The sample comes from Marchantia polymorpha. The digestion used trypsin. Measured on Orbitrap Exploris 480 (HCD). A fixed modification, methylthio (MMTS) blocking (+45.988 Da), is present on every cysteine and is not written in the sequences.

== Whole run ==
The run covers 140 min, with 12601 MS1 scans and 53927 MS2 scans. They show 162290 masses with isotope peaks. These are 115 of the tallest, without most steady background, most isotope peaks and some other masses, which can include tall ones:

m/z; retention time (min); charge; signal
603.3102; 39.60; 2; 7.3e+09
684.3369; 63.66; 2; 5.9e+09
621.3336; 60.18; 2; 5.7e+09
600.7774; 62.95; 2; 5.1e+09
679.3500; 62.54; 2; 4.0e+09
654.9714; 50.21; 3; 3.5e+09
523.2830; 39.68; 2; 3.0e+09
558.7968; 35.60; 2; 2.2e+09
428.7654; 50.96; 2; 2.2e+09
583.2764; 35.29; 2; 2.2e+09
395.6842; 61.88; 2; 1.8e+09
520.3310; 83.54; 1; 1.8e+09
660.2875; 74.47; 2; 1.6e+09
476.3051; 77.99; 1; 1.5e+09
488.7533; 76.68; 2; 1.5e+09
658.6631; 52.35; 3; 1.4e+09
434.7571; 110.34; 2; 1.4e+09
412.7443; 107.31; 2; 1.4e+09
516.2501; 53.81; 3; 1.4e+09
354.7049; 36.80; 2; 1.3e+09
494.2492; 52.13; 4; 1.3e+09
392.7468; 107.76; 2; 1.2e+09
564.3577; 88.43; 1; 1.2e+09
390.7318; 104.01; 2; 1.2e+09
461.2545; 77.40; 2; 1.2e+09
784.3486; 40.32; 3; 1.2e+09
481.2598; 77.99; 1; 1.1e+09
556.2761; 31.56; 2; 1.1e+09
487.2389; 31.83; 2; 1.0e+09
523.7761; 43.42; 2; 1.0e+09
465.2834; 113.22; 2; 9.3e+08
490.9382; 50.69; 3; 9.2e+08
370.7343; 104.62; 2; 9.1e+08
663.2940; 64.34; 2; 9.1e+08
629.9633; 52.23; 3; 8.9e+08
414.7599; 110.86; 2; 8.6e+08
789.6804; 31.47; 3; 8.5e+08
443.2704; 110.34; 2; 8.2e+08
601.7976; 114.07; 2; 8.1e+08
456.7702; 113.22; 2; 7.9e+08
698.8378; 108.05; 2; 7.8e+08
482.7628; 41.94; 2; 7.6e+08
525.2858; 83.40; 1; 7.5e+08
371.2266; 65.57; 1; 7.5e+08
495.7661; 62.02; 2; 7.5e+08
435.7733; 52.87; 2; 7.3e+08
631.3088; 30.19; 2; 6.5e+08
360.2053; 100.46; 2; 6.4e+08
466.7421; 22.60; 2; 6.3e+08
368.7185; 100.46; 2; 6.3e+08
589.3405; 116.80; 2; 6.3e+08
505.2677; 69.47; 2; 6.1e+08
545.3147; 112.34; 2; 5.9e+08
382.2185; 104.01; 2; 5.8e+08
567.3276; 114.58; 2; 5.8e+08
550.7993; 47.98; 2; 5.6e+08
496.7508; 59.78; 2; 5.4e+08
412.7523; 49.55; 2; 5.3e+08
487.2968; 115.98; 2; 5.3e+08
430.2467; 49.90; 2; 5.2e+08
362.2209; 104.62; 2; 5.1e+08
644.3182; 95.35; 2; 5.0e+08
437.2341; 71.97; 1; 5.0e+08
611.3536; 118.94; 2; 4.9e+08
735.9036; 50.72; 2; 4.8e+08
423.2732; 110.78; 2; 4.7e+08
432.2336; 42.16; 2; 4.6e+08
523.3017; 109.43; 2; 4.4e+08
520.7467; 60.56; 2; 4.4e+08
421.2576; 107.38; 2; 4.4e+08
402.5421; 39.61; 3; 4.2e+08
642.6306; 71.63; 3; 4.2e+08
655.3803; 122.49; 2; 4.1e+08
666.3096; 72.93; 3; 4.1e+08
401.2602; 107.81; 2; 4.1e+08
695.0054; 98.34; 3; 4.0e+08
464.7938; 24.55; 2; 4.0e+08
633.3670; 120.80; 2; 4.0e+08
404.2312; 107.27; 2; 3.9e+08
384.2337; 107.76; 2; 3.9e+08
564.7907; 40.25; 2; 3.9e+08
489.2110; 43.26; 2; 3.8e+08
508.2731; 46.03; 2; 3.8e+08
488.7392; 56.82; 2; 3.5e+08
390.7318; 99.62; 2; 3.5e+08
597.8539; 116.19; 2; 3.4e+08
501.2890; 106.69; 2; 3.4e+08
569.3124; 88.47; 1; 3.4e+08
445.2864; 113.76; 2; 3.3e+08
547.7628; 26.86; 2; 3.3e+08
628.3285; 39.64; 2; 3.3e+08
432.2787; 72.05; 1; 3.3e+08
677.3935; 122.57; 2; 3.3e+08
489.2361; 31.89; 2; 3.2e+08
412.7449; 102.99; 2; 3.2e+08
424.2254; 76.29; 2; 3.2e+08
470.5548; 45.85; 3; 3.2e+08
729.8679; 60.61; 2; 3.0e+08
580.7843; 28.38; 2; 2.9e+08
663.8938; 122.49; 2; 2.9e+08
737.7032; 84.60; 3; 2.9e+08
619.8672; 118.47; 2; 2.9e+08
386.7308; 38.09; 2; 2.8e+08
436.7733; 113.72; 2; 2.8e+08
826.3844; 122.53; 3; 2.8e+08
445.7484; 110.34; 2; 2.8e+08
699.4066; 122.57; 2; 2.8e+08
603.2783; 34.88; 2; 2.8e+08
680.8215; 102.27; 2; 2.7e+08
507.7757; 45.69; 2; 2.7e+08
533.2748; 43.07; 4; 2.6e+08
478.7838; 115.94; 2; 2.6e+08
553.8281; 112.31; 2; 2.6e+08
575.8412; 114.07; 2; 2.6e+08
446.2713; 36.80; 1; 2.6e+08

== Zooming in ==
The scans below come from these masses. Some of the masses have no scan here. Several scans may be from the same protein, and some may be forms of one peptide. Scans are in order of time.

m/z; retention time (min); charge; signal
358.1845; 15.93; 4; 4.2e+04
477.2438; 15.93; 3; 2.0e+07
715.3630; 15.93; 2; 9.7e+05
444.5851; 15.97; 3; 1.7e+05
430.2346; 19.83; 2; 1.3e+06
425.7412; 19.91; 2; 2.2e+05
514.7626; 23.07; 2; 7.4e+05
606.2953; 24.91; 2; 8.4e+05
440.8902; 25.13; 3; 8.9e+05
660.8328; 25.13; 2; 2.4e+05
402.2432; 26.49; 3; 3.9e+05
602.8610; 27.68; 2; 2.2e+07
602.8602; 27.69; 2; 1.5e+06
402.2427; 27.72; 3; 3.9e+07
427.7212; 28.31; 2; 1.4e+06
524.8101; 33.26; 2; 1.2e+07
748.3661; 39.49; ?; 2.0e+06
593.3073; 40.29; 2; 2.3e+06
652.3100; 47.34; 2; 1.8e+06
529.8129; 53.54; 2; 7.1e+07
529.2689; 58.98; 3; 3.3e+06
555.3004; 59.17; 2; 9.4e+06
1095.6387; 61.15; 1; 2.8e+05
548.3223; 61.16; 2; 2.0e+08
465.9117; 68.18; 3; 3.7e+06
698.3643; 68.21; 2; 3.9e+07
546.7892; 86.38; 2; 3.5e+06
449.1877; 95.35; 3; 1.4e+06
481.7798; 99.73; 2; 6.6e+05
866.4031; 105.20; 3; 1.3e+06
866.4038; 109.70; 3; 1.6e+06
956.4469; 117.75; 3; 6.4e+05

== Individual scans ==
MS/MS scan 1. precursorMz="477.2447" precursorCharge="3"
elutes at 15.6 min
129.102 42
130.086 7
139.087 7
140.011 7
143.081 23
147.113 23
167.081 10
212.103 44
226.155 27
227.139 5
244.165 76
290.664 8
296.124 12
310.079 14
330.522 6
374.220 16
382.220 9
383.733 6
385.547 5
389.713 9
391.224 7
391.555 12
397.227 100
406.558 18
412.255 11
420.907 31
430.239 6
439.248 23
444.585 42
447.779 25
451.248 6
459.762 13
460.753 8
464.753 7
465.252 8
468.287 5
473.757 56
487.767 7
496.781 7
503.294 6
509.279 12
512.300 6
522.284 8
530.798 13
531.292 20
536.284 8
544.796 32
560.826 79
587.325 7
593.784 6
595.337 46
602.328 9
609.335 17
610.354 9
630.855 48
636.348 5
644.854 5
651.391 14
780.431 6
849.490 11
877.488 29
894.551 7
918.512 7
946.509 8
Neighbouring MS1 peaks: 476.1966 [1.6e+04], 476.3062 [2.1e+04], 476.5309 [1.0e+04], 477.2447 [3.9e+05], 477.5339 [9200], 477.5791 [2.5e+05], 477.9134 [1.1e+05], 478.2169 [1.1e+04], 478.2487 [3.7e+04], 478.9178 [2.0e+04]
Labelled peaks:
147.113 → y1
244.165 → y2
412.255 → y4
610.354 → y6
383.733 → y7^2
894.551 → y8
447.779 → y8^2
512.300 → y9^2
560.826 → y10^2
374.220 → y10^3
143.081 → b2
310.079 → b3
593.784 → b11^2
129.102 → y1-18
130.086 → y1-17
226.155 → y2-18
227.139 → y2-17
503.294 → y9-18^2
595.337 → y11-98^2
630.855 → y12-98^2
212.103 → b3-98
460.753 → b9-98^2
509.279 → b10-98^2
544.796 → b11-98^2
444.585 → precursor-98^3
Peptide call: AAS(ph)PEKRPTPAPK, 99%
Protein: Eukaryotic translation initiation factor 5B (AXG93_4242s1090, A0A176VVP8)

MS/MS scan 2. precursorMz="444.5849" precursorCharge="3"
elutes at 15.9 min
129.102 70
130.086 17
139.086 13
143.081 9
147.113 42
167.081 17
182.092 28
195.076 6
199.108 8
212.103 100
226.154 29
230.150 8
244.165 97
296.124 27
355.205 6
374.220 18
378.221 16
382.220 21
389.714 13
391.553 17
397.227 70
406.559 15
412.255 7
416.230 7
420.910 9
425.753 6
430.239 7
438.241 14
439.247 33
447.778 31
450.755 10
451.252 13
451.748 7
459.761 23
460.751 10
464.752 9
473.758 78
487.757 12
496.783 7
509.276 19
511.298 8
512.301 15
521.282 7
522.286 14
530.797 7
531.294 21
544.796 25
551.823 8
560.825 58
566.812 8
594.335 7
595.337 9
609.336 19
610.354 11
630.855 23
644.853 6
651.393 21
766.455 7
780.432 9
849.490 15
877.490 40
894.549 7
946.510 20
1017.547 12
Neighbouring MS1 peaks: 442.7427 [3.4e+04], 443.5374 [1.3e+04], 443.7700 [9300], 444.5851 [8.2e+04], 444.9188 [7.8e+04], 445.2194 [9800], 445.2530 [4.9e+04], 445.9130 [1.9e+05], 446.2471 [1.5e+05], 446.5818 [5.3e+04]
Relative to scan 1, the neutral mass is about 97.98 Da lighter. Recurring here: scan 1's y2, y4, y6, y8, y8^2, y9^2, y10^2 and y10^3. Shifted by that mass, divided by the ion's charge: that scan's b3 to 212.103, b11^2 to 544.796.
Labelled peaks:
147.113 → y1
244.165 → y2
412.255 → y4
610.354 → y6
766.455 → y7
894.549 → y8
447.778 → y8^2
512.301 → y9^2
560.825 → y10^2
374.220 → y10^3
595.337 → y11^2
397.227 → y11^3
630.855 → y12^2
143.081 → b2
212.103 → b3
460.751 → b9^2
1017.547 → b10
509.276 → b10^2
544.796 → b11^2
129.102 → y1-18
130.086 → y1-17
226.154 → y2-18
551.823 → y10-18^2
451.748 → b9-18^2
296.124 → S(-h2o)PE internal
511.298 → PEKR internal
Peptide call: AAS(-h2o)PEKRPTPAPK, 90%
Protein: Eukaryotic translation initiation factor 5B (AXG93_4242s1090, A0A176VVP8)

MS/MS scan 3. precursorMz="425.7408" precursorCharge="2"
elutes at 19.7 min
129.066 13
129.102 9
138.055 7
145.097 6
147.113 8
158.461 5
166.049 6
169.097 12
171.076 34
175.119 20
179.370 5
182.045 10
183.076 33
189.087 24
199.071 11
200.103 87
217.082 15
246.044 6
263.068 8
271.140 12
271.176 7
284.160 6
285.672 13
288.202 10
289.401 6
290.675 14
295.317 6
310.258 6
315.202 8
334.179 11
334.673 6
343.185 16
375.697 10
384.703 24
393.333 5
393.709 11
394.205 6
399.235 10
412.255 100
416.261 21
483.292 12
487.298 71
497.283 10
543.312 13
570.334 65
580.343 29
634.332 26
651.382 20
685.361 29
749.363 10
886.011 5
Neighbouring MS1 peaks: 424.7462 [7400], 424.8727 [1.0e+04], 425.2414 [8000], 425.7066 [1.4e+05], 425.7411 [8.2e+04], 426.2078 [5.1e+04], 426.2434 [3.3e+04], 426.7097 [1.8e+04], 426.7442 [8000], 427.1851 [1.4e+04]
Labelled peaks:
147.113 → y1
315.202 → y3
412.255 → y4
483.292 → y5
580.343 → y6
290.675 → y6^2
651.382 → y7
200.103 → b2
271.140 → b3
129.102 → y1-18
183.076 → b2-17
Peptide call: AQAPAPPAK, 99%
Protein: Eukaryotic translation initiation factor 5B (AXG93_4242s1090, A0A176VVP8)

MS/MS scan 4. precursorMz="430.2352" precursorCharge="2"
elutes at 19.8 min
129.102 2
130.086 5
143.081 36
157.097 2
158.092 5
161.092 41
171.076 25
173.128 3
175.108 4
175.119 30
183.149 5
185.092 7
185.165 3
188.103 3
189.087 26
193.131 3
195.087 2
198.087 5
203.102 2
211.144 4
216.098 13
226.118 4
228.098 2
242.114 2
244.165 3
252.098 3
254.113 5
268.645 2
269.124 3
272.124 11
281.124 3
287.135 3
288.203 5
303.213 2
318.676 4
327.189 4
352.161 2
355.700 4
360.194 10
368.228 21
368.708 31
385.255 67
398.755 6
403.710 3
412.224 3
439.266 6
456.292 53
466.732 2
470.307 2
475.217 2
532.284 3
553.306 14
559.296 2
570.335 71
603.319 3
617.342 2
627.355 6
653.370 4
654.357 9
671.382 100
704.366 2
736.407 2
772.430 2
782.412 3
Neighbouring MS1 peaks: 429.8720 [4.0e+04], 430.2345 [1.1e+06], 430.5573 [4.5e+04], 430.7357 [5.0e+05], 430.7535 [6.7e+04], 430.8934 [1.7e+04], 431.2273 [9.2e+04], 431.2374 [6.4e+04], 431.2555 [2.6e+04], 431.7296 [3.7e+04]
Labelled peaks:
175.119 → y1
288.203 → y2
385.255 → y3
456.292 → y4
570.335 → y5
671.382 → y6
772.430 → y7
189.087 → b2
475.217 → b5
158.092 → y1-17
368.228 → y3-17
439.266 → y4-17
553.306 → y5-17
653.370 → y6-18
654.357 → y6-17
327.189 → y6-18^2
171.076 → b2-18
272.124 → b3-18
161.092 → a2
175.108 → TT-28 internal
183.149 → PI-28 internal
185.092 → TT-18 internal
188.103 → TN-28 internal
198.087 → TN-18 internal
203.102 → TT internal
211.144 → PI internal
216.098 → TN internal
269.124 → TNA-18 internal
287.135 → TNA internal
Peptide call: STTNAPIR, 99%
Protein: Eukaryotic translation initiation factor 5B (AXG93_4242s1090, A0A176VVP8)

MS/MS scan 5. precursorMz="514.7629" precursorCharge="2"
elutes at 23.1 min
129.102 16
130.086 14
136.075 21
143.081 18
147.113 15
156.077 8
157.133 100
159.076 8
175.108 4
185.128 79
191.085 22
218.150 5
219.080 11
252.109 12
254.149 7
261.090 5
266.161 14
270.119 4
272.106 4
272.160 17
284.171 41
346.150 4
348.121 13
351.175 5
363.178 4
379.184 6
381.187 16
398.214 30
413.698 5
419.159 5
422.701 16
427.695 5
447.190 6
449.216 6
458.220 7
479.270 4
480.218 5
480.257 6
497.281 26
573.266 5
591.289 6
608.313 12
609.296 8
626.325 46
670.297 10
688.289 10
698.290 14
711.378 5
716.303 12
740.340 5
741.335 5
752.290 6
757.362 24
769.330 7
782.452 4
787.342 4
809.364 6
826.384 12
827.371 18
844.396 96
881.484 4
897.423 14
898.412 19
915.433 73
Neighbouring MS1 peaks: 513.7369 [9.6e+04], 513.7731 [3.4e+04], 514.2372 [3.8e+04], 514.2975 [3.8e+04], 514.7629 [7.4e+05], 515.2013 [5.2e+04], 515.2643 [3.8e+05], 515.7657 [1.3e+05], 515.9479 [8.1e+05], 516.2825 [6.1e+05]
Labelled peaks:
147.113 → y1
284.171 → y2
398.214 → y3
497.281 → y4
626.325 → y5
757.362 → y6
379.184 → y6^2
844.396 → y7
422.701 → y7^2
915.433 → y8
458.220 → y8^2
185.128 → b2
272.160 → b3
129.102 → y1-18
130.086 → y1-17
266.161 → y2-18
381.187 → y3-17
479.270 → y4-18
480.257 → y4-17
608.313 → y5-18
609.296 → y5-17
740.340 → y6-17
826.384 → y7-18
827.371 → y7-17
413.698 → y7-18^2
897.423 → y8-18
898.412 → y8-17
449.216 → y8-18^2
254.149 → b3-18
157.133 → a2
159.076 → AS internal
191.085 → SM-28 internal
219.080 → SM internal
252.109 → NH internal
261.090 → ME internal
348.121 → SME internal
351.175 → VNH internal
419.159 → ASME internal
447.190 → SMEV internal
480.218 → EVNH internal
Peptide call: IASMEVNHK, 99%
Protein: Eukaryotic translation initiation factor 5B (AXG93_4242s1090, A0A176VVP8)

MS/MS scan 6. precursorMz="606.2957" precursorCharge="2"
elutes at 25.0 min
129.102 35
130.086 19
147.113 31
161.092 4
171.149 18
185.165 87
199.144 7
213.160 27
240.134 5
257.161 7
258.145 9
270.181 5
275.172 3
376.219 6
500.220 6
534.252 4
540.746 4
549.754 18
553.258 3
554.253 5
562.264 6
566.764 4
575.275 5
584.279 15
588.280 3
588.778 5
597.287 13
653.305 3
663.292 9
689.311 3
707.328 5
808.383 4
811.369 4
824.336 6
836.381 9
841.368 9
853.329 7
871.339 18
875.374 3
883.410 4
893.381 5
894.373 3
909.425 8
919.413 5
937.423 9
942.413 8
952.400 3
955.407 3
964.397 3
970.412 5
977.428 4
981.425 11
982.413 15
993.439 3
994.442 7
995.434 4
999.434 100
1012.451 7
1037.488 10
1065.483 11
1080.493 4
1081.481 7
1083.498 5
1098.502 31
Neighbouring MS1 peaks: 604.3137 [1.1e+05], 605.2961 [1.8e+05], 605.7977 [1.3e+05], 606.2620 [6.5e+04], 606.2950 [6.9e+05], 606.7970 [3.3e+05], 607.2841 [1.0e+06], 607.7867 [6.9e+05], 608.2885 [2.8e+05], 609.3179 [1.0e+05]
Labelled peaks:
147.113 → y1
275.172 → y2
376.219 → y3
841.368 → y7
942.413 → y8
999.434 → y9
500.220 → y9^2
1098.502 → y10
549.754 → y10^2
213.160 → b2
270.181 → b3
707.328 → b7
836.381 → b8
937.423 → b9
1065.483 → b10
129.102 → y1-18
130.086 → y1-17
257.161 → y2-18
258.145 → y2-17
824.336 → y7-17
981.425 → y9-18
982.413 → y9-17
1080.493 → y10-18
1081.481 → y10-17
540.746 → y10-18^2
919.413 → b9-18
185.165 → a2
808.383 → a8
909.425 → a9
1037.488 → a10
597.287 → precursor-18^2
Peptide call: IVGTNAEETQK, carrying a sodium ion in place of a proton (+21.982 Da) at an undetermined site, 90%
Protein: Eukaryotic translation initiation factor 5B (AXG93_4242s1090, A0A176VVP8)

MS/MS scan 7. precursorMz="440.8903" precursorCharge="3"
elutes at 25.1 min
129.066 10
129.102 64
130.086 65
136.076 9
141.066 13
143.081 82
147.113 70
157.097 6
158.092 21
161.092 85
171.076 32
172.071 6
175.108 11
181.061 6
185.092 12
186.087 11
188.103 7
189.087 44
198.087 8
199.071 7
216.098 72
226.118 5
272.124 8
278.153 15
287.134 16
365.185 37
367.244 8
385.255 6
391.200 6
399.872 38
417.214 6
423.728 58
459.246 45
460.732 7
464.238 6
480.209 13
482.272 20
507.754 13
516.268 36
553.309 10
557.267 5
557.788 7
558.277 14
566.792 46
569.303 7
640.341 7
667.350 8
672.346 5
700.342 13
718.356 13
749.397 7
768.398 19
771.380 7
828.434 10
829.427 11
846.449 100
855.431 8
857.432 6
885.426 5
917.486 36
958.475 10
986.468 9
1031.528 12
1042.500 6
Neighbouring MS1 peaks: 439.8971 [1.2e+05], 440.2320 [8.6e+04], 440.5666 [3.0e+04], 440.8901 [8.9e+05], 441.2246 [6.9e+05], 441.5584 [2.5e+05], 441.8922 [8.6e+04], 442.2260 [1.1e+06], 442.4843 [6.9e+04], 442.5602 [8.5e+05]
Compared with scan 4, the neutral mass is about 461.19 Da heavier. Shared peaks include scan 4's b2. Moved by the same mass: that scan's y2 to 749.397 (y6 here), y3 to 846.449 (y7 here), y4 to 917.486 (y8 here), y5 to 1031.528 (y9 here).
Labelled peaks:
147.113 → y1
278.153 → y2
365.185 → y3
480.209 → y4
749.397 → y6
846.449 → y7
423.728 → y7^2
917.486 → y8
459.246 → y8^2
1031.528 → y9
516.268 → y9^2
566.792 → y10^2
189.087 → b2
129.102 → y1-18
130.086 → y1-17
828.434 → y7-18
829.427 → y7-17
507.754 → y9-17^2
557.788 → y10-18^2
558.277 → y10-17^2
171.076 → b2-18
272.124 → b3-18
161.092 → a2
158.092 → NA-28 internal
186.087 → NA internal
188.103 → TN-28 internal
198.087 → TN-18 internal
216.098 → TN internal
287.134 → TNA internal
367.244 → PIR internal
482.272 → PIRN(deam) internal
569.303 → PIRN(deam)S internal
700.342 → PIRN(deam)SM internal
Peptide call: STTNAPIRN(deam)SMK, 98%
Protein: Eukaryotic translation initiation factor 5B (AXG93_4242s1090, A0A176VVP8)

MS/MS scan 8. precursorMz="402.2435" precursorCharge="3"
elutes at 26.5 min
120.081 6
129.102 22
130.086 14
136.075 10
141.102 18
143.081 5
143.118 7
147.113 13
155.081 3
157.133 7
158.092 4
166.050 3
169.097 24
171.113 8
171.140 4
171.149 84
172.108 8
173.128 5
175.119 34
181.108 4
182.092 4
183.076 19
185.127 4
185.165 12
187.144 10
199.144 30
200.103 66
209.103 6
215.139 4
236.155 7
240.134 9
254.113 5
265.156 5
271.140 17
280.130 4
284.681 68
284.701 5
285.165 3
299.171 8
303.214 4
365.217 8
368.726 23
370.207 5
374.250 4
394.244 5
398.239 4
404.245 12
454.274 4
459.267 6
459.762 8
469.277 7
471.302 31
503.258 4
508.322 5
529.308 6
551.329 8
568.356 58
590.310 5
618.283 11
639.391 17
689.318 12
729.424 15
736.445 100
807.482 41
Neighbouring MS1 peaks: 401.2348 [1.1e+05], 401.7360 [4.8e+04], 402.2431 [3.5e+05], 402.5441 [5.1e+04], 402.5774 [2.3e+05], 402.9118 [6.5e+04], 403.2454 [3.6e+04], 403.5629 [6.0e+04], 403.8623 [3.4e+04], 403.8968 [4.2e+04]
Labelled peaks:
175.119 → y1
303.214 → y2
374.250 → y3
471.302 → y4
236.155 → y4^2
568.356 → y5
284.681 → y5^2
639.391 → y6
736.445 → y7
368.726 → y7^2
807.482 → y8
404.245 → y8^2
199.144 → b2
398.239 → b4
469.277 → b5
158.092 → y1-17
454.274 → y4-17
551.329 → y5-17
459.762 → y9-17^2
171.149 → a2
141.102 → AP-28 internal
143.118 → VA-28 internal
169.097 → AP internal
171.113 → VA internal
172.108 → AQ-28 internal
200.103 → AQ internal
240.134 → APA internal
271.140 → AQA internal
299.171 → VAQ internal
370.207 → VAQA internal
394.244 → PPAK internal
Peptide call: VVAQAPAPPAKR, 99%
Protein: Eukaryotic translation initiation factor 5B (AXG93_4242s1090, A0A176VVP8)

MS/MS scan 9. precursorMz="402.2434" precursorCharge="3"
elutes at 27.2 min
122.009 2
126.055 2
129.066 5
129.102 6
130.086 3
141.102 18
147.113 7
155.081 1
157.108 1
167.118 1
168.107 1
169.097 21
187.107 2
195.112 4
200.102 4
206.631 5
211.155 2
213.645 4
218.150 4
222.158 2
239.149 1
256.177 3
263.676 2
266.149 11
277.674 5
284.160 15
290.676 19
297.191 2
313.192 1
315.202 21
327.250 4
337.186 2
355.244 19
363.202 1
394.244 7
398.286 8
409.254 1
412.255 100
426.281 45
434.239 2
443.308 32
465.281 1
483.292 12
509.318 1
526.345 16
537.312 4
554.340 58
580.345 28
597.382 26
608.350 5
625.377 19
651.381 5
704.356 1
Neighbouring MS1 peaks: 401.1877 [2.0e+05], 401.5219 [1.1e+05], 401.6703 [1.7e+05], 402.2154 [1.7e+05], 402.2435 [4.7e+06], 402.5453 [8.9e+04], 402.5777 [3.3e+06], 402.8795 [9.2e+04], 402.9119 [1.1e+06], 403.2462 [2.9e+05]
Relative to scan 3, the neutral mass is about 354.24 Da heavier. Recurring here: scan 3's y1, y3, y4, y5, y6, y6^2 and y7. Moved by the same mass: scan 3's b2 to 554.340 (b5 here), b3 to 625.377 (b6 here).
Labelled peaks:
147.113 → y1
218.150 → y2
315.202 → y3
412.255 → y4
206.631 → y4^2
483.292 → y5
580.345 → y6
290.676 → y6^2
651.381 → y7
256.177 → b2
355.244 → b3
426.281 → b4
213.645 → b4^2
554.340 → b5
277.674 → b5^2
625.377 → b6
313.192 → b6^2
129.102 → y1-18
130.086 → y1-17
297.191 → y3-18
394.244 → y4-18
239.149 → b2-17
409.254 → b4-17
537.312 → b5-17
608.350 → b6-17
327.250 → a3
398.286 → a4
526.345 → a5
597.382 → a6
141.102 → AP-28 internal
167.118 → PP-28 internal
169.097 → AP internal
195.112 → PP internal
200.102 → AQ internal
266.149 → PAP internal
337.186 → APAP internal
363.202 → PAPP internal
434.239 → PAPPA internal
Peptide call: RVVAQAPAPPAK, 99%
Protein: Eukaryotic translation initiation factor 5B (AXG93_4242s1090, A0A176VVP8)

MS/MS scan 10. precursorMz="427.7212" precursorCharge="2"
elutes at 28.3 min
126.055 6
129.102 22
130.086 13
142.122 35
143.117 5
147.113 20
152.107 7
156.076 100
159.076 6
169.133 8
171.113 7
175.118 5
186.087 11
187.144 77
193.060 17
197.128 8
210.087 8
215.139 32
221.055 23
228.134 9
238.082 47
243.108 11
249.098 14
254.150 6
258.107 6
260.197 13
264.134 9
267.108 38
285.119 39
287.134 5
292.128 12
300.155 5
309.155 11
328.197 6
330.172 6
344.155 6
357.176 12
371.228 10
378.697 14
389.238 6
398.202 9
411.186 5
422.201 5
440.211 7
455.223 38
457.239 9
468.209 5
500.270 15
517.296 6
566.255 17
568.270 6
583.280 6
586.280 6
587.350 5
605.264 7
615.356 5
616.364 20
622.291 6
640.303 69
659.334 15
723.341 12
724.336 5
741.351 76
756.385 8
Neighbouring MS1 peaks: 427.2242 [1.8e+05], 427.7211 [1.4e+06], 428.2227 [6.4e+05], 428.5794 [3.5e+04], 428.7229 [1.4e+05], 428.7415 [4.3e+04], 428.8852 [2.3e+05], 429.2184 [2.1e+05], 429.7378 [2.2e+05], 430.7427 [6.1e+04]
Labelled peaks:
156.076 → y1
285.119 → y2
398.202 → y3
455.223 → y4
583.280 → y5
640.303 → y6
741.351 → y7
215.139 → b2
457.239 → b5
267.108 → y2-18
566.255 → y5-17
622.291 → y6-18
723.341 → y7-18
197.128 → b2-18
254.150 → b3-18
440.211 → b5-17
187.144 → a2
143.117 → GL-28 internal
159.076 → TG internal
171.113 → GL internal
186.087 → GQ internal
243.108 → GQG internal
287.134 → TGQ internal
300.155 → GLE internal
344.155 → TGQG internal
Peptide call: ITGQGLEH, 99%
Protein: Eukaryotic translation initiation factor 5B (AXG93_4242s1090, A0A176VVP8)

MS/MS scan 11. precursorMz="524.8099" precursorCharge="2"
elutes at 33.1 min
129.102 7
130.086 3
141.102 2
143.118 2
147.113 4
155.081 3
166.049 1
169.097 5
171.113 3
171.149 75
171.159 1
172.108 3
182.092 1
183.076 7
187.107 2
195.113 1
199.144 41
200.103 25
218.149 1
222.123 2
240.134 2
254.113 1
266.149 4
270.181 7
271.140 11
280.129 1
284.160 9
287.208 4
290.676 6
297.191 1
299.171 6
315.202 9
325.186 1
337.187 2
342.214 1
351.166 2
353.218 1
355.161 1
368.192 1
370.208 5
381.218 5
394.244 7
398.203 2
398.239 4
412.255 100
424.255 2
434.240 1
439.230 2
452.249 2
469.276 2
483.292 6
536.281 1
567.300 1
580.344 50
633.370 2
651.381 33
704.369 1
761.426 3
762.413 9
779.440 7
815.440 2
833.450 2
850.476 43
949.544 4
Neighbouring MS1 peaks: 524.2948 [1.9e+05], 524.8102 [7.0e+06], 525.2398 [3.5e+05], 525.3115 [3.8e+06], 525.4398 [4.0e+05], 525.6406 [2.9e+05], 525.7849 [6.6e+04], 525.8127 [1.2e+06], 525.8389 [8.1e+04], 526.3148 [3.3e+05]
Against scan 9, this peptide measures about 156.10 Da lighter. Recurring here: that scan's y1, y2, y3, y4, y5, y6, y6^2 and y7. Moved by the same mass: scan 9's b3 to 199.144 (b2 here), b4 to 270.181 (b3 here), b5 to 398.239 (b4 here), b6 to 469.276 (b5 here).
Labelled peaks:
147.113 → y1
218.149 → y2
315.202 → y3
412.255 → y4
483.292 → y5
580.344 → y6
290.676 → y6^2
651.381 → y7
779.440 → y8
850.476 → y9
949.544 → y10
199.144 → b2
270.181 → b3
398.239 → b4
469.276 → b5
129.102 → y1-18
130.086 → y1-17
297.191 → y3-18
394.244 → y4-18
762.413 → y8-17
833.450 → y9-17
452.249 → b5-17
171.149 → a2
141.102 → AP-28 internal
143.118 → VA-28 internal
169.097 → AP internal
171.113 → VA internal
172.108 → AQ-28 internal
195.113 → PP internal
200.103 → AQ internal
240.134 → APA internal
266.149 → PAP internal
271.140 → AQA internal
299.171 → VAQ internal
337.187 → APAP internal
368.192 → AQAP internal
370.208 → VAQA internal
434.240 → PAPPA internal
Peptide call: VVAQAPAPPAK, 99%
Protein: Eukaryotic translation initiation factor 5B (AXG93_4242s1090, A0A176VVP8)

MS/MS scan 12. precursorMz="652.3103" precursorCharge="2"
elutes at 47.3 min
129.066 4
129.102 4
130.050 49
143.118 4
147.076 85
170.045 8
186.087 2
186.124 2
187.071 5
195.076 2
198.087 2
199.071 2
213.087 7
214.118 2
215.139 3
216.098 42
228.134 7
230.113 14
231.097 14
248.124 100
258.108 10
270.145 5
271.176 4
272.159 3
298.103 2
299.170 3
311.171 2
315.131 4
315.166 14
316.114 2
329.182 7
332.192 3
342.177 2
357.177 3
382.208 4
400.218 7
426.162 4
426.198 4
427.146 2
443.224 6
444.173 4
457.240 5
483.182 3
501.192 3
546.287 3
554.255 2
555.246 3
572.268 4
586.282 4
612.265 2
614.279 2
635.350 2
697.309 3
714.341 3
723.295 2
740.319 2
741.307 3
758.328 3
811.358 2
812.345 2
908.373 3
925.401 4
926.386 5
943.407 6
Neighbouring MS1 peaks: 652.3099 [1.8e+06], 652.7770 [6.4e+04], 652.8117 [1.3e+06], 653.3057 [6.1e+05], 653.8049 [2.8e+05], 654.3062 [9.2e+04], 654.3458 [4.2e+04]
Labelled peaks:
147.076 → y1
248.124 → y2
546.287 → y6
216.098 → b2
315.166 → b3
443.224 → b4
572.268 → b5
758.328 → b7
943.407 → b10
129.066 → y1-18
130.050 → y1-17
230.113 → y2-18
231.097 → y2-17
400.218 → y4-18
457.240 → y5-18
714.341 → y8-18
198.087 → b2-18
199.071 → b2-17
426.198 → b4-17
554.255 → b5-18
612.265 → b6-17
740.319 → b7-18
741.307 → b7-17
811.358 → b8-18
812.345 → b8-17
925.401 → b10-18
926.386 → b10-17
186.087 → AGG internal
186.124 → NV-28 internal
187.071 → EG internal
214.118 → NV internal
215.139 → IT internal
228.134 → VQ internal
258.108 → QE internal
272.159 → GIT internal
298.103 → EGE-18 internal
299.170 → AGGI internal
315.131 → QEG internal
316.114 → EGE internal
329.182 → GGIT internal
342.177 → NVQ internal
357.177 → VQE internal
444.173 → QEGE internal
Peptide call: TNVQEGEAGGITQ, 99%
Protein: Eukaryotic translation initiation factor 5B (AXG93_4242s1090, A0A176VVP8)

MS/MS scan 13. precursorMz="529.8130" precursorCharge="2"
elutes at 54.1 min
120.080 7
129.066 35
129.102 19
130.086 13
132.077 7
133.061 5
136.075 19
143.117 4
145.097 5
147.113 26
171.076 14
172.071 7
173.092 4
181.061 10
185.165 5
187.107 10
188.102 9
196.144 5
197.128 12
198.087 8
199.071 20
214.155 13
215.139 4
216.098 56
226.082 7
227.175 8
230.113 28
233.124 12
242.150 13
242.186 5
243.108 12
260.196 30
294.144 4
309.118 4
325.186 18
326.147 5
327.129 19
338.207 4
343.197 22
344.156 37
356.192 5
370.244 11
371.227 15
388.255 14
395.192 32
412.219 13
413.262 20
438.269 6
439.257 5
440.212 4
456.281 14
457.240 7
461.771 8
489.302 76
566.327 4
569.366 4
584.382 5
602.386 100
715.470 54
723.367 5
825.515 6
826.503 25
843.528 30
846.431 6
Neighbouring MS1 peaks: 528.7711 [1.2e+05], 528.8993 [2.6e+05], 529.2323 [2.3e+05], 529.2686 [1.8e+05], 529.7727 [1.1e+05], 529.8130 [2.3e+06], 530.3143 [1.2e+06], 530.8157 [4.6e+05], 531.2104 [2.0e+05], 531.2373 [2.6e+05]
Labelled peaks:
147.113 → y1
260.196 → y2
388.255 → y3
489.302 → y4
602.386 → y5
715.470 → y6
843.528 → y7
216.098 → b2
344.156 → b3
457.240 → b4
129.102 → y1-18
130.086 → y1-17
242.186 → y2-18
370.244 → y3-18
371.227 → y3-17
825.515 → y7-18
826.503 → y7-17
413.262 → y7-18^2
198.087 → b2-18
199.071 → b2-17
326.147 → b3-18
327.129 → b3-17
440.212 → b4-17
188.102 → a2
197.128 → IT-18 internal
214.155 → QI-28 internal
215.139 → IT internal
227.175 → II internal
230.113 → TQ internal
242.150 → QI internal
243.108 → NQ internal
325.186 → ITQ-18 internal
343.197 → ITQ internal
356.192 → NQI internal
456.281 → QIIT internal
Peptide call: TNQIITQLK, 99%
Protein: Eukaryotic translation initiation factor 5B (AXG93_4242s1090, A0A176VVP8)

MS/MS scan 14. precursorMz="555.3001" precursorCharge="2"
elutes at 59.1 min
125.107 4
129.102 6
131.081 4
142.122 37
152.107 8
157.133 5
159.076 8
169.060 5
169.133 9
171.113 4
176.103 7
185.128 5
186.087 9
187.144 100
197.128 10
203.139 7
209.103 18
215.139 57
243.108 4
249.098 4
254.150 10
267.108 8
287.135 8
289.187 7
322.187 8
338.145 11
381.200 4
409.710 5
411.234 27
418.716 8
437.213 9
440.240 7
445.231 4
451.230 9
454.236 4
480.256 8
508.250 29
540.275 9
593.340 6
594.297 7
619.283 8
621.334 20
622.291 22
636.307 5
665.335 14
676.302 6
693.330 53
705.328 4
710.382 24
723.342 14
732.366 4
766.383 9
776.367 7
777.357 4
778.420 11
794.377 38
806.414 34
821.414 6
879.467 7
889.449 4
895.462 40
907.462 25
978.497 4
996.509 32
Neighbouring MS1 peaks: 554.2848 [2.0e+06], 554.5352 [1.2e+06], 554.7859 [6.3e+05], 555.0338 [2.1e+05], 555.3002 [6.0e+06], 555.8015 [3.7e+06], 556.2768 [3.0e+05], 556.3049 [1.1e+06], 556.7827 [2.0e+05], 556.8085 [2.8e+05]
Compared with scan 10, the neutral mass is about 255.16 Da heavier. The peaks in common include that scan's b2. Moved by the same mass: that scan's y1 to 411.234 (y4 here), y2 to 540.275 (y5 here), y4 to 710.382 (y7 here), y6 to 895.462 (y9 here), y7 to 996.509 (y10 here).
Labelled peaks:
203.139 → y2
411.234 → y4
540.275 → y5
710.382 → y7
895.462 → y9
996.509 → y10
215.139 → b2
418.716 → b8^2
907.462 → b9
454.236 → b9^2
185.128 → y2-18
821.414 → y8-17
978.497 → y10-18
197.128 → b2-18
254.150 → b3-18
409.710 → b8-18^2
889.449 → b9-18
445.231 → b9-18^2
187.144 → a2
879.467 → a9
131.081 → TG-28 internal
159.076 → TG internal
171.113 → GL internal
186.087 → GQ internal
209.103 → HA internal
243.108 → GQG internal
249.098 → EH-18 internal
267.108 → EH internal
287.135 → TGQ internal
322.187 → HAI internal
338.145 → EHA internal
437.213 → GLEH internal
451.230 → LEHA internal
Peptide call: ITGQGLEHAIA, 99%
Protein: Eukaryotic translation initiation factor 5B (AXG93_4242s1090, A0A176VVP8)

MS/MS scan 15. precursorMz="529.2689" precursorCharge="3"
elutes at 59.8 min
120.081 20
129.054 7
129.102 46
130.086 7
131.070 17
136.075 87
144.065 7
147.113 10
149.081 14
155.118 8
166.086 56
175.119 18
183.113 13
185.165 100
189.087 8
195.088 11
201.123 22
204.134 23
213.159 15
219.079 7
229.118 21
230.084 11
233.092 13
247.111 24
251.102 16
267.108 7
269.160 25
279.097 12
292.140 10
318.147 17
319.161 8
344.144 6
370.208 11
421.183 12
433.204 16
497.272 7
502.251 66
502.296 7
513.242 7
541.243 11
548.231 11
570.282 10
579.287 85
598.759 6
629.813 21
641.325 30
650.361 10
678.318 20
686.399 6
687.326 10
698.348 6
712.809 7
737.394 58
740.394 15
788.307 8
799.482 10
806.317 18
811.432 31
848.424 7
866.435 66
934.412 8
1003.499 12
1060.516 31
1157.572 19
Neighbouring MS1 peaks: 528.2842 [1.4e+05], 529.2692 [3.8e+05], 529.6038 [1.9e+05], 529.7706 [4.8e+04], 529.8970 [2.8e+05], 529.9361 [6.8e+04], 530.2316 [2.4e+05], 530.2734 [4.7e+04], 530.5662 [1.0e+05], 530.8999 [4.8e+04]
Labelled peaks:
175.119 → y1
650.361 → y5
737.394 → y6
866.435 → y7
1003.499 → y8
502.251 → y8^2
1060.516 → y9
1157.572 → y10
579.287 → y10^2
629.813 → y11^2
687.326 → y12^2
213.159 → b2
848.424 → y7-18
570.282 → y10-18^2
678.318 → y12-18^2
185.165 → a2
195.088 → GH internal
201.123 → ID-28 internal
229.118 → ID internal
267.108 → HE internal
292.140 → PGH internal
421.183 → PGHE internal
120.081 → imm(F)
Peptide call: VIDTPGHESFTNLR, 99%
Protein: Eukaryotic translation initiation factor 5B (AXG93_4242s1090, A0A176VVP8)

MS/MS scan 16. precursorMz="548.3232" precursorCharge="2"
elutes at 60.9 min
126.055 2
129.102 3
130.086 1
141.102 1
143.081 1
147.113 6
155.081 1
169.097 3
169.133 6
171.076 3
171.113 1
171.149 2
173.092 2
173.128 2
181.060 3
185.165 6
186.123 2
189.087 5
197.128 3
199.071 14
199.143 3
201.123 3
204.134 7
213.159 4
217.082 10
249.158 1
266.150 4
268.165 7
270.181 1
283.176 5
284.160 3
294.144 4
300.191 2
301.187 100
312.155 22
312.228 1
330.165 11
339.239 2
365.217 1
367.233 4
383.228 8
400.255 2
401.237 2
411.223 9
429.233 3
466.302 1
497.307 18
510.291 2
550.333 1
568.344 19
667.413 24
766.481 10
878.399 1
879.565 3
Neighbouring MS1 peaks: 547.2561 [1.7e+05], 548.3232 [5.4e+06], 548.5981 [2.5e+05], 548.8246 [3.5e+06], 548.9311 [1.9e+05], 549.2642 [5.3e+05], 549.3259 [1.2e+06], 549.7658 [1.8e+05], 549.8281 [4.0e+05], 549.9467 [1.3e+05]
Labelled peaks:
147.113 → y1
204.134 → y2
301.187 → y3
400.255 → y4
497.307 → y5
249.158 → y5^2
568.344 → y6
667.413 → y7
766.481 → y8
879.565 → y9
217.082 → b2
330.165 → b3
429.233 → b4
129.102 → y1-18
130.086 → y1-17
186.123 → y2-18
283.176 → y3-18
284.160 → y3-17
383.228 → y4-17
199.071 → b2-18
312.155 → b3-18
411.223 → b4-18
510.291 → b5-18
189.087 → a2
401.237 → a4
141.102 → AP-28 internal
155.081 → PG internal
169.097 → AP internal
169.133 → PV-28 internal
171.113 → VA internal
171.149 → VV-28 internal
173.128 → SL-28 internal
185.165 → LV-28 internal
197.128 → PV internal
199.143 → VV internal
201.123 → SL internal
213.159 → LV internal
268.165 → VAP internal
270.181 → VVA internal
300.191 → SLV internal
312.228 → LVV internal
365.217 → APVP internal
367.233 → VVAP internal
Peptide call: ESLVVAPVPGK, 99%
Protein: Eukaryotic translation initiation factor 5B (AXG93_4242s1090, A0A176VVP8)

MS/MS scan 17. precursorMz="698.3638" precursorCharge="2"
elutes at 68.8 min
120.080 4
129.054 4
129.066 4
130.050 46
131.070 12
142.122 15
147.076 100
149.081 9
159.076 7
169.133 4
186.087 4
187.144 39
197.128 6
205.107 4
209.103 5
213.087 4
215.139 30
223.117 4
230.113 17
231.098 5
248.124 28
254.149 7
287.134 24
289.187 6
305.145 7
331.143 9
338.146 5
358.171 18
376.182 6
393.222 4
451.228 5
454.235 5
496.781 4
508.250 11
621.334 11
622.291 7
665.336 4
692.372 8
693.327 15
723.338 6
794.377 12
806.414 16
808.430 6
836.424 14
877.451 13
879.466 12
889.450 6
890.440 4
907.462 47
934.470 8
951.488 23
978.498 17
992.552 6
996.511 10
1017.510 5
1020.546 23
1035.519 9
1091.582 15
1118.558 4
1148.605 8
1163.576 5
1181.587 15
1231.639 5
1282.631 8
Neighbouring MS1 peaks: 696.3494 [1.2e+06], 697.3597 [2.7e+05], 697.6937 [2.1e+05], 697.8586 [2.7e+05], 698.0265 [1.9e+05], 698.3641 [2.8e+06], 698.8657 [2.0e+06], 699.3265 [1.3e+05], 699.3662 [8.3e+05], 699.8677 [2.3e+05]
Against scan 14, this peptide measures about 286.13 Da heavier. Recurring here: that scan's b2, b9 and b9^2. Shifted by that mass: scan 14's y7 to 996.511 (y10 here), y9 to 1181.587 (y12 here), y10 to 1282.631 (y13 here).
Labelled peaks:
147.076 → y1
248.124 → y2
305.145 → y3
376.182 → y4
996.511 → y10
1181.587 → y12
1282.631 → y13
215.139 → b2
836.424 → b8
907.462 → b9
454.235 → b9^2
1020.546 → b10
1091.582 → b11
1148.605 → b12
129.066 → y1-18
130.050 → y1-17
230.113 → y2-18
231.098 → y2-17
287.134 → y3-18
358.171 → y4-18
978.498 → y10-18
1163.576 → y12-18
197.128 → b2-18
254.149 → b3-18
889.450 → b9-18
890.440 → b9-17
1231.639 → b13-18
187.144 → a2
808.430 → a8
879.466 → a9
992.552 → a10
159.076 → TG internal
186.087 → GQ internal
209.103 → HA internal
338.146 → EHA internal
393.222 → HAIA internal
451.228 → LEHA internal
Peptide call: ITGQGLEHAIAGTQ, 99%
Protein: Eukaryotic translation initiation factor 5B (AXG93_4242s1090, A0A176VVP8)

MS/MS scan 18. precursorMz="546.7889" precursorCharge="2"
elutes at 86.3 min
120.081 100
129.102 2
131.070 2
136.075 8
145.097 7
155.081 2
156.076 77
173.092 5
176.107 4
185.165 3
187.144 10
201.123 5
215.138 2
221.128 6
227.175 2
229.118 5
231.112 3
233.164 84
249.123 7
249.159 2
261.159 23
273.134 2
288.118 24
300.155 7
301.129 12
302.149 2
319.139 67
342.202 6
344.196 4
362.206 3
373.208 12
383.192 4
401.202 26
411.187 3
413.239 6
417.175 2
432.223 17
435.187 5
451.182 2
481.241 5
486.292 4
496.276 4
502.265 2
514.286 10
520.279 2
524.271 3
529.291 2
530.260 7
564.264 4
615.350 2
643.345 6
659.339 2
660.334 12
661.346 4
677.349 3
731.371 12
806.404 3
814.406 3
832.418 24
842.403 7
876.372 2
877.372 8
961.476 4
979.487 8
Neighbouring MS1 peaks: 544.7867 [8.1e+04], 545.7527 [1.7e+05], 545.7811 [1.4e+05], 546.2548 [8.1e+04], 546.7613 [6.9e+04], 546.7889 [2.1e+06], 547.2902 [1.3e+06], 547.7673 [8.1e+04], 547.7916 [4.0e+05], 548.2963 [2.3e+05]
Labelled peaks:
156.076 → y1
319.139 → y2
432.223 → y3
660.334 → y5
731.371 → y6
832.418 → y7
979.487 → y8
261.159 → b2
362.206 → b3
301.129 → y2-18
814.406 → y7-18
961.476 → y8-18
481.241 → y8-18^2
344.196 → b3-18
530.260 → b5-18
643.345 → b6-18
233.164 → a2
145.097 → TA-28 internal
155.081 → TA-18 internal
173.092 → TA internal
201.123 → DI-28 internal
221.128 → FT-28 internal
227.175 → II internal
229.118 → DI internal
231.112 → FT-18 internal
249.123 → FT internal
288.118 → TAD internal
300.155 → ADI internal
342.202 → DII internal
401.202 → TADI internal
413.239 → ADII internal
435.187 → FTAD internal
120.081 → imm(F)
136.075 → imm(Y)
Peptide call: IFTADIIYH, 99%
Protein: Eukaryotic translation initiation factor 5B (AXG93_4242s1090, A0A176VVP8)

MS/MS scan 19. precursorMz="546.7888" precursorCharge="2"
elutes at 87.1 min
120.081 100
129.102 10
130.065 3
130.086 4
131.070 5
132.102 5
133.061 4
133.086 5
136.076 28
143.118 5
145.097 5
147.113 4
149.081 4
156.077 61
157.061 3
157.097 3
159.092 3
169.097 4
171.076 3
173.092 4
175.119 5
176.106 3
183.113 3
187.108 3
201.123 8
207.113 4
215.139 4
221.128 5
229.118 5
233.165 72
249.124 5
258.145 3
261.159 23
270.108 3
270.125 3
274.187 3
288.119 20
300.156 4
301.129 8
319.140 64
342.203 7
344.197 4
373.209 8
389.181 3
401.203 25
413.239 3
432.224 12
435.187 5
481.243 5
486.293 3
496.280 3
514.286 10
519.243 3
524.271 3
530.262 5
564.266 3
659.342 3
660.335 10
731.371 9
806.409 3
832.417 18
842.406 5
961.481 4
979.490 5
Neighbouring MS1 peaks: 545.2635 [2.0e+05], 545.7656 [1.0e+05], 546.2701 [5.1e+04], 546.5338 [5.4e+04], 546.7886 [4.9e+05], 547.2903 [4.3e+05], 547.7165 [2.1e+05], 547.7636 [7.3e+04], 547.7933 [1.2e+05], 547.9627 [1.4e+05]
The same precursor as scan 18. The peaks in common include that scan's b2, y1, y2, y3, y5, y6, y7 and y8.
Labelled peaks:
156.077 → y1
319.140 → y2
432.224 → y3
660.335 → y5
731.371 → y6
832.417 → y7
979.490 → y8
261.159 → b2
301.129 → y2-18
961.481 → y8-18
481.243 → y8-18^2
344.197 → b3-18
530.262 → b5-18
233.165 → a2
145.097 → TA-28 internal
173.092 → TA internal
201.123 → DI-28 internal
221.128 → FT-28 internal
229.118 → DI internal
249.124 → FT internal
270.108 → TAD-18 internal
288.119 → TAD internal
300.156 → ADI internal
342.203 → DII internal
401.203 → TADI internal
413.239 → ADII internal
435.187 → FTAD internal
120.081 → imm(F)
136.076 → imm(Y)
Peptide call: IFTADIIYH, 99%
Protein: Eukaryotic translation initiation factor 5B (AXG93_4242s1090, A0A176VVP8)

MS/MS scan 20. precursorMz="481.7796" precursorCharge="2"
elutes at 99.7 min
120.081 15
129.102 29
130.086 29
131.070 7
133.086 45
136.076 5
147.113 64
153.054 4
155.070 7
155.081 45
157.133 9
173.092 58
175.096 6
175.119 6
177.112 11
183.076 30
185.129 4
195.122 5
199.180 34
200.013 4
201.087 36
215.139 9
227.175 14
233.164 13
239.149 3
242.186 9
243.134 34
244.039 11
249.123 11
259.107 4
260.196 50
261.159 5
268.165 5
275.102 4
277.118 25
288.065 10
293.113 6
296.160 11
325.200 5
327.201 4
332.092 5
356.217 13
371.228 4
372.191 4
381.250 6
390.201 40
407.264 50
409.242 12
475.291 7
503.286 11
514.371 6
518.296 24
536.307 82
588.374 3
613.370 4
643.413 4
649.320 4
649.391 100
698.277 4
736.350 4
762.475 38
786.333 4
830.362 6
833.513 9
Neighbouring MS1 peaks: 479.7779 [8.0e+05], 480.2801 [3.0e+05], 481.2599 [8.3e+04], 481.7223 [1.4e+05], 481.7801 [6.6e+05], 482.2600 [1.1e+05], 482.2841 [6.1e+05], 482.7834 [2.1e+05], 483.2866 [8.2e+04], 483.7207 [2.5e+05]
Labelled peaks:
147.113 → y1
260.196 → y2
407.264 → y3
536.307 → y4
649.391 → y5
325.200 → y5^2
762.475 → y6
833.513 → y7
201.087 → b2
129.102 → y1-18
130.086 → y1-17
242.186 → y2-18
518.296 → y4-18
183.076 → b2-18
296.160 → b3-18
409.242 → b4-18
173.092 → a2
157.133 → AL-28 internal
185.129 → AL internal
199.180 → LL-28 internal
215.139 → LE-28 internal
227.175 → LL internal
233.164 → FL-28 internal
243.134 → LE internal
249.123 → EF-28 internal
259.107 → EF-18 internal
261.159 → FL internal
277.118 → EF internal
356.217 → LLE internal
372.191 → LEF-18 internal
390.201 → LEF internal
503.286 → LLEF internal
120.081 → imm(F)
Peptide call: EALLEFLK, 99%
Protein: Eukaryotic translation initiation factor 5B (AXG93_4242s1090, A0A176VVP8)

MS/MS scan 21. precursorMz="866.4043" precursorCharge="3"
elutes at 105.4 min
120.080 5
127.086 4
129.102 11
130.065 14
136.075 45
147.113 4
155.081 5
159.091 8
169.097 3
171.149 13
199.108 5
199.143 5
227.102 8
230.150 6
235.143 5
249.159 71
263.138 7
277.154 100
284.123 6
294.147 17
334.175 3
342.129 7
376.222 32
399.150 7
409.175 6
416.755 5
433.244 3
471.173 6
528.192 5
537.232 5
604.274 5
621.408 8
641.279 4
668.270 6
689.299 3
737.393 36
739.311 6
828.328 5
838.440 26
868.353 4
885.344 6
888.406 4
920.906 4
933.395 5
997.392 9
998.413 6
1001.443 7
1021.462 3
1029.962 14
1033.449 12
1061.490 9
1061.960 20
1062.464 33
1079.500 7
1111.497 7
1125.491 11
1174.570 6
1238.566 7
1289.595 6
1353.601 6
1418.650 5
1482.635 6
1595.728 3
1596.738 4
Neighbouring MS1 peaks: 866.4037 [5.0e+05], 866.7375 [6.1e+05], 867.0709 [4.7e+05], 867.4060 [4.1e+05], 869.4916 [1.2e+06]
Labelled peaks:
147.113 → y1
294.147 → y2
409.175 → y3
537.232 → y4
668.270 → y5
739.311 → y6
868.353 → y7
997.392 → y8
1125.491 → y9
1238.566 → y10
1353.601 → y11
1482.635 → y12
1595.728 → y13
1033.449 → y17^2
1061.960 → y18^2
1111.497 → y19^2
277.154 → b2
376.222 → b3
129.102 → y1-18
230.150 → y2-64
604.274 → y5-64
933.395 → y8-64
1061.490 → y9-64
1174.570 → y10-64
1289.595 → y11-64
1418.650 → y12-64
1001.443 → y17-64^2
1029.962 → y18-64^2
1079.500 → y19-64^2
249.159 → a2
127.086 → GP-28 internal
155.081 → GP internal
171.149 → VV-28 internal
199.108 → PE-28 internal
199.143 → VV internal
227.102 → PE internal
235.143 → YV-28 internal
263.138 → YV internal
284.123 → GPE internal
342.129 → PED internal
399.150 → GPED internal
471.173 → PEDE internal
136.075 → imm(Y)
1062.464 → y18^2 iso1
1596.738 → y13 iso1
Peptide call: LYVVGPEDELEDIKEEAMQDM(ox)K, 99%
Protein: Eukaryotic translation initiation factor 5B (AXG93_4242s1090, A0A176VVP8)

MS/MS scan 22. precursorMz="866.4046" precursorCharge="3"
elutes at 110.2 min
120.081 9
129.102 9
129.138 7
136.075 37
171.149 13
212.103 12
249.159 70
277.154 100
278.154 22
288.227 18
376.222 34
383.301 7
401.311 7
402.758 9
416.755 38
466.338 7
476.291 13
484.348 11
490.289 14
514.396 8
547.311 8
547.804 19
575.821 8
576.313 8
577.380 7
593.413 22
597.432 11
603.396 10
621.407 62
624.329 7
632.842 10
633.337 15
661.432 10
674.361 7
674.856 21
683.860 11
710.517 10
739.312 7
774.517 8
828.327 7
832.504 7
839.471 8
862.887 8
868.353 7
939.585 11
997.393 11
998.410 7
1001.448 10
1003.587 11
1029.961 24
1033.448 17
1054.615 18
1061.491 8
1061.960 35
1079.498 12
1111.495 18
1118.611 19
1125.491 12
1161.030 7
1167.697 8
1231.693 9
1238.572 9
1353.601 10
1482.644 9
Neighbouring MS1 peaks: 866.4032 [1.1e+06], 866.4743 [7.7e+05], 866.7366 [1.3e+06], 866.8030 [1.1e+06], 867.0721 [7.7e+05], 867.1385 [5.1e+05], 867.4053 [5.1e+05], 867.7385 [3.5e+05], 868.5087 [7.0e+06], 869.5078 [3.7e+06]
The same precursor as scan 21, but 5 min later. A modification may sit on another residue here, which would move the fragments between the two sites. Recurring here: scan 21's y8, y9, y10, y11, y12, y17^2, y18^2 and y19^2.
Labelled peaks:
278.154 → y2
739.312 → y6
868.353 → y7
997.393 → y8
1125.491 → y9
1238.572 → y10
1353.601 → y11
1482.644 → y12
862.887 → y14^2
1033.448 → y17^2
1061.960 → y18^2
1111.495 → y19^2
1161.030 → y20^2
277.154 → b2
376.222 → b3
129.102 → y1-18
1061.491 → y9-64
1001.448 → y17-64^2
1029.961 → y18-64^2
1079.498 → y19-64^2
249.159 → a2
136.075 → imm(Y)
Peptide call: LYVVGPEDELEDIKEEAM(ox)QDMK, 98%
Protein: Eukaryotic translation initiation factor 5B (AXG93_4242s1090, A0A176VVP8)

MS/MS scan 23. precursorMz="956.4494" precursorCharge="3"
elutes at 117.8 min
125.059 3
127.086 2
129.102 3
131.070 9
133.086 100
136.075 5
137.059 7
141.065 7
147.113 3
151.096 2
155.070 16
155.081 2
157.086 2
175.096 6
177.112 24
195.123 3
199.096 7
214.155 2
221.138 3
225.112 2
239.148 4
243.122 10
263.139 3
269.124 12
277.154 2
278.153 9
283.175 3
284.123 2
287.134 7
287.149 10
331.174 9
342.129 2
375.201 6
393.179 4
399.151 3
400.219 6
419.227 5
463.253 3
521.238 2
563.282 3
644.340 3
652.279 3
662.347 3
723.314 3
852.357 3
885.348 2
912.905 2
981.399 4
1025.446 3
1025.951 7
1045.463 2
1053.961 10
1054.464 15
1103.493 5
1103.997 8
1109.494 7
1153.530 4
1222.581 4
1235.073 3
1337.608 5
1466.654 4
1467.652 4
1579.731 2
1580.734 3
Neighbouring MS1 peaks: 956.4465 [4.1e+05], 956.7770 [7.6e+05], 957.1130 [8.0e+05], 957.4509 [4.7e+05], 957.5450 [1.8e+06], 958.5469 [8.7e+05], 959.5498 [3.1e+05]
Labelled peaks:
147.113 → y1
278.153 → y2
393.179 → y3
521.238 → y4
652.279 → y5
723.314 → y6
852.357 → y7
981.399 → y8
1109.494 → y9
1222.581 → y10
1337.608 → y11
1466.654 → y12
1579.731 → y13
1025.446 → y17^2
1053.961 → y18^2
1103.493 → y19^2
287.134 → b3
400.219 → b4
563.282 → b5
662.347 → b6
129.102 → y1-18
141.065 → b2-18
269.124 → b3-18
644.340 → b6-18
284.123 → GPE internal
342.129 → PED internal
399.151 → GPED internal
419.227 → YVVG internal
136.075 → imm(Y)
1025.951 → y17^2 iso1
1054.464 → y18^2 iso1
1103.997 → y19^2 iso1
1467.652 → y12 iso1
1580.734 → y13 iso1
Peptide call: GTQLYVVGPEDELEDIKEEAMQDMK, 99%
Protein: Eukaryotic translation initiation factor 5B (AXG93_4242s1090, A0A176VVP8)

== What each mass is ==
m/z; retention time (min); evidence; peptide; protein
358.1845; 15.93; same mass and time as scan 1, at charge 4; AAS(ph)PEKRPTPAPK; Eukaryotic translation initiation factor 5B (A0A176VVP8)
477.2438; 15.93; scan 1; AAS(ph)PEKRPTPAPK; Eukaryotic translation initiation factor 5B (A0A176VVP8)
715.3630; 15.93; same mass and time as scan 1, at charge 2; AAS(ph)PEKRPTPAPK; Eukaryotic translation initiation factor 5B (A0A176VVP8)
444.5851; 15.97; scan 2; AAS(-h2o)PEKRPTPAPK; Eukaryotic translation initiation factor 5B (A0A176VVP8)
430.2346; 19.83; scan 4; STTNAPIR; Eukaryotic translation initiation factor 5B (A0A176VVP8)
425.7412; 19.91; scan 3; AQAPAPPAK; Eukaryotic translation initiation factor 5B (A0A176VVP8)
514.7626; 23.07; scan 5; IASMEVNHK; Eukaryotic translation initiation factor 5B (A0A176VVP8)
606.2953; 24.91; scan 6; IVGTNAEETQK and a sodium ion in place of a proton (+21.982 Da), position not fixed by the fragments; Eukaryotic translation initiation factor 5B (A0A176VVP8)
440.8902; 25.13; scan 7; STTNAPIRN(deam)SMK; Eukaryotic translation initiation factor 5B (A0A176VVP8)
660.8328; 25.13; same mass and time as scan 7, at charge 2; STTNAPIRN(deam)SMK; Eukaryotic translation initiation factor 5B (A0A176VVP8)
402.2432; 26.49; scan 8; VVAQAPAPPAKR; Eukaryotic translation initiation factor 5B (A0A176VVP8)
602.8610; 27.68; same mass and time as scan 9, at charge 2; RVVAQAPAPPAK; Eukaryotic translation initiation factor 5B (A0A176VVP8)
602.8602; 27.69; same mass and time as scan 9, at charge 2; RVVAQAPAPPAK; Eukaryotic translation initiation factor 5B (A0A176VVP8)
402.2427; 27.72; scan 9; RVVAQAPAPPAK; Eukaryotic translation initiation factor 5B (A0A176VVP8)
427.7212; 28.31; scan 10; ITGQGLEH; Eukaryotic translation initiation factor 5B (A0A176VVP8)
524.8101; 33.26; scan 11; VVAQAPAPPAK; Eukaryotic translation initiation factor 5B (A0A176VVP8)
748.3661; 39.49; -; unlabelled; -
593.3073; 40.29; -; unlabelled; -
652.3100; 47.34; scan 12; TNVQEGEAGGITQ; Eukaryotic translation initiation factor 5B (A0A176VVP8)
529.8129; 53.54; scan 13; TNQIITQLK; Eukaryotic translation initiation factor 5B (A0A176VVP8)
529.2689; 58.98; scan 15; VIDTPGHESFTNLR; Eukaryotic translation initiation factor 5B (A0A176VVP8)
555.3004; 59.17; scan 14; ITGQGLEHAIA; Eukaryotic translation initiation factor 5B (A0A176VVP8)
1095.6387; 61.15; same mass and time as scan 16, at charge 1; ESLVVAPVPGK; Eukaryotic translation initiation factor 5B (A0A176VVP8)
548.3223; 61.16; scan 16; ESLVVAPVPGK; Eukaryotic translation initiation factor 5B (A0A176VVP8)
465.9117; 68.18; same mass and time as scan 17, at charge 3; ITGQGLEHAIAGTQ; Eukaryotic translation initiation factor 5B (A0A176VVP8)
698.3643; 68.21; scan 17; ITGQGLEHAIAGTQ; Eukaryotic translation initiation factor 5B (A0A176VVP8)
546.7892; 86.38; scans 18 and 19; IFTADIIYH; Eukaryotic translation initiation factor 5B (A0A176VVP8)
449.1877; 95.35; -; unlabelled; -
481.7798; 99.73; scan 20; EALLEFLK; Eukaryotic translation initiation factor 5B (A0A176VVP8)
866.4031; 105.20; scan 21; LYVVGPEDELEDIKEEAMQDM(ox)K; Eukaryotic translation initiation factor 5B (A0A176VVP8)
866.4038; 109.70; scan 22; LYVVGPEDELEDIKEEAM(ox)QDMK; Eukaryotic translation initiation factor 5B (A0A176VVP8)
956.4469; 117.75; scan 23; GTQLYVVGPEDELEDIKEEAMQDMK; Eukaryotic translation initiation factor 5B (A0A176VVP8)

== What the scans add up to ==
- Scans 1, 2, 3, 4, 5, 6, 7, 8, 9, 10, 11, 12, 13, 14, 15, 16, 17, 18, 19, 20, 21, 22 and 23: 20 peptides of Eukaryotic translation initiation factor 5B (AXG93_4242s1090, A0A176VVP8). These scans cover residues 838-848, 852-877, 968-980, 1012-1025, 1078-1089, 1103-1111, 1245-1280, 1304-1311, 1371-1379, 1453-1461 and 1476-1486 of its 1601 residues.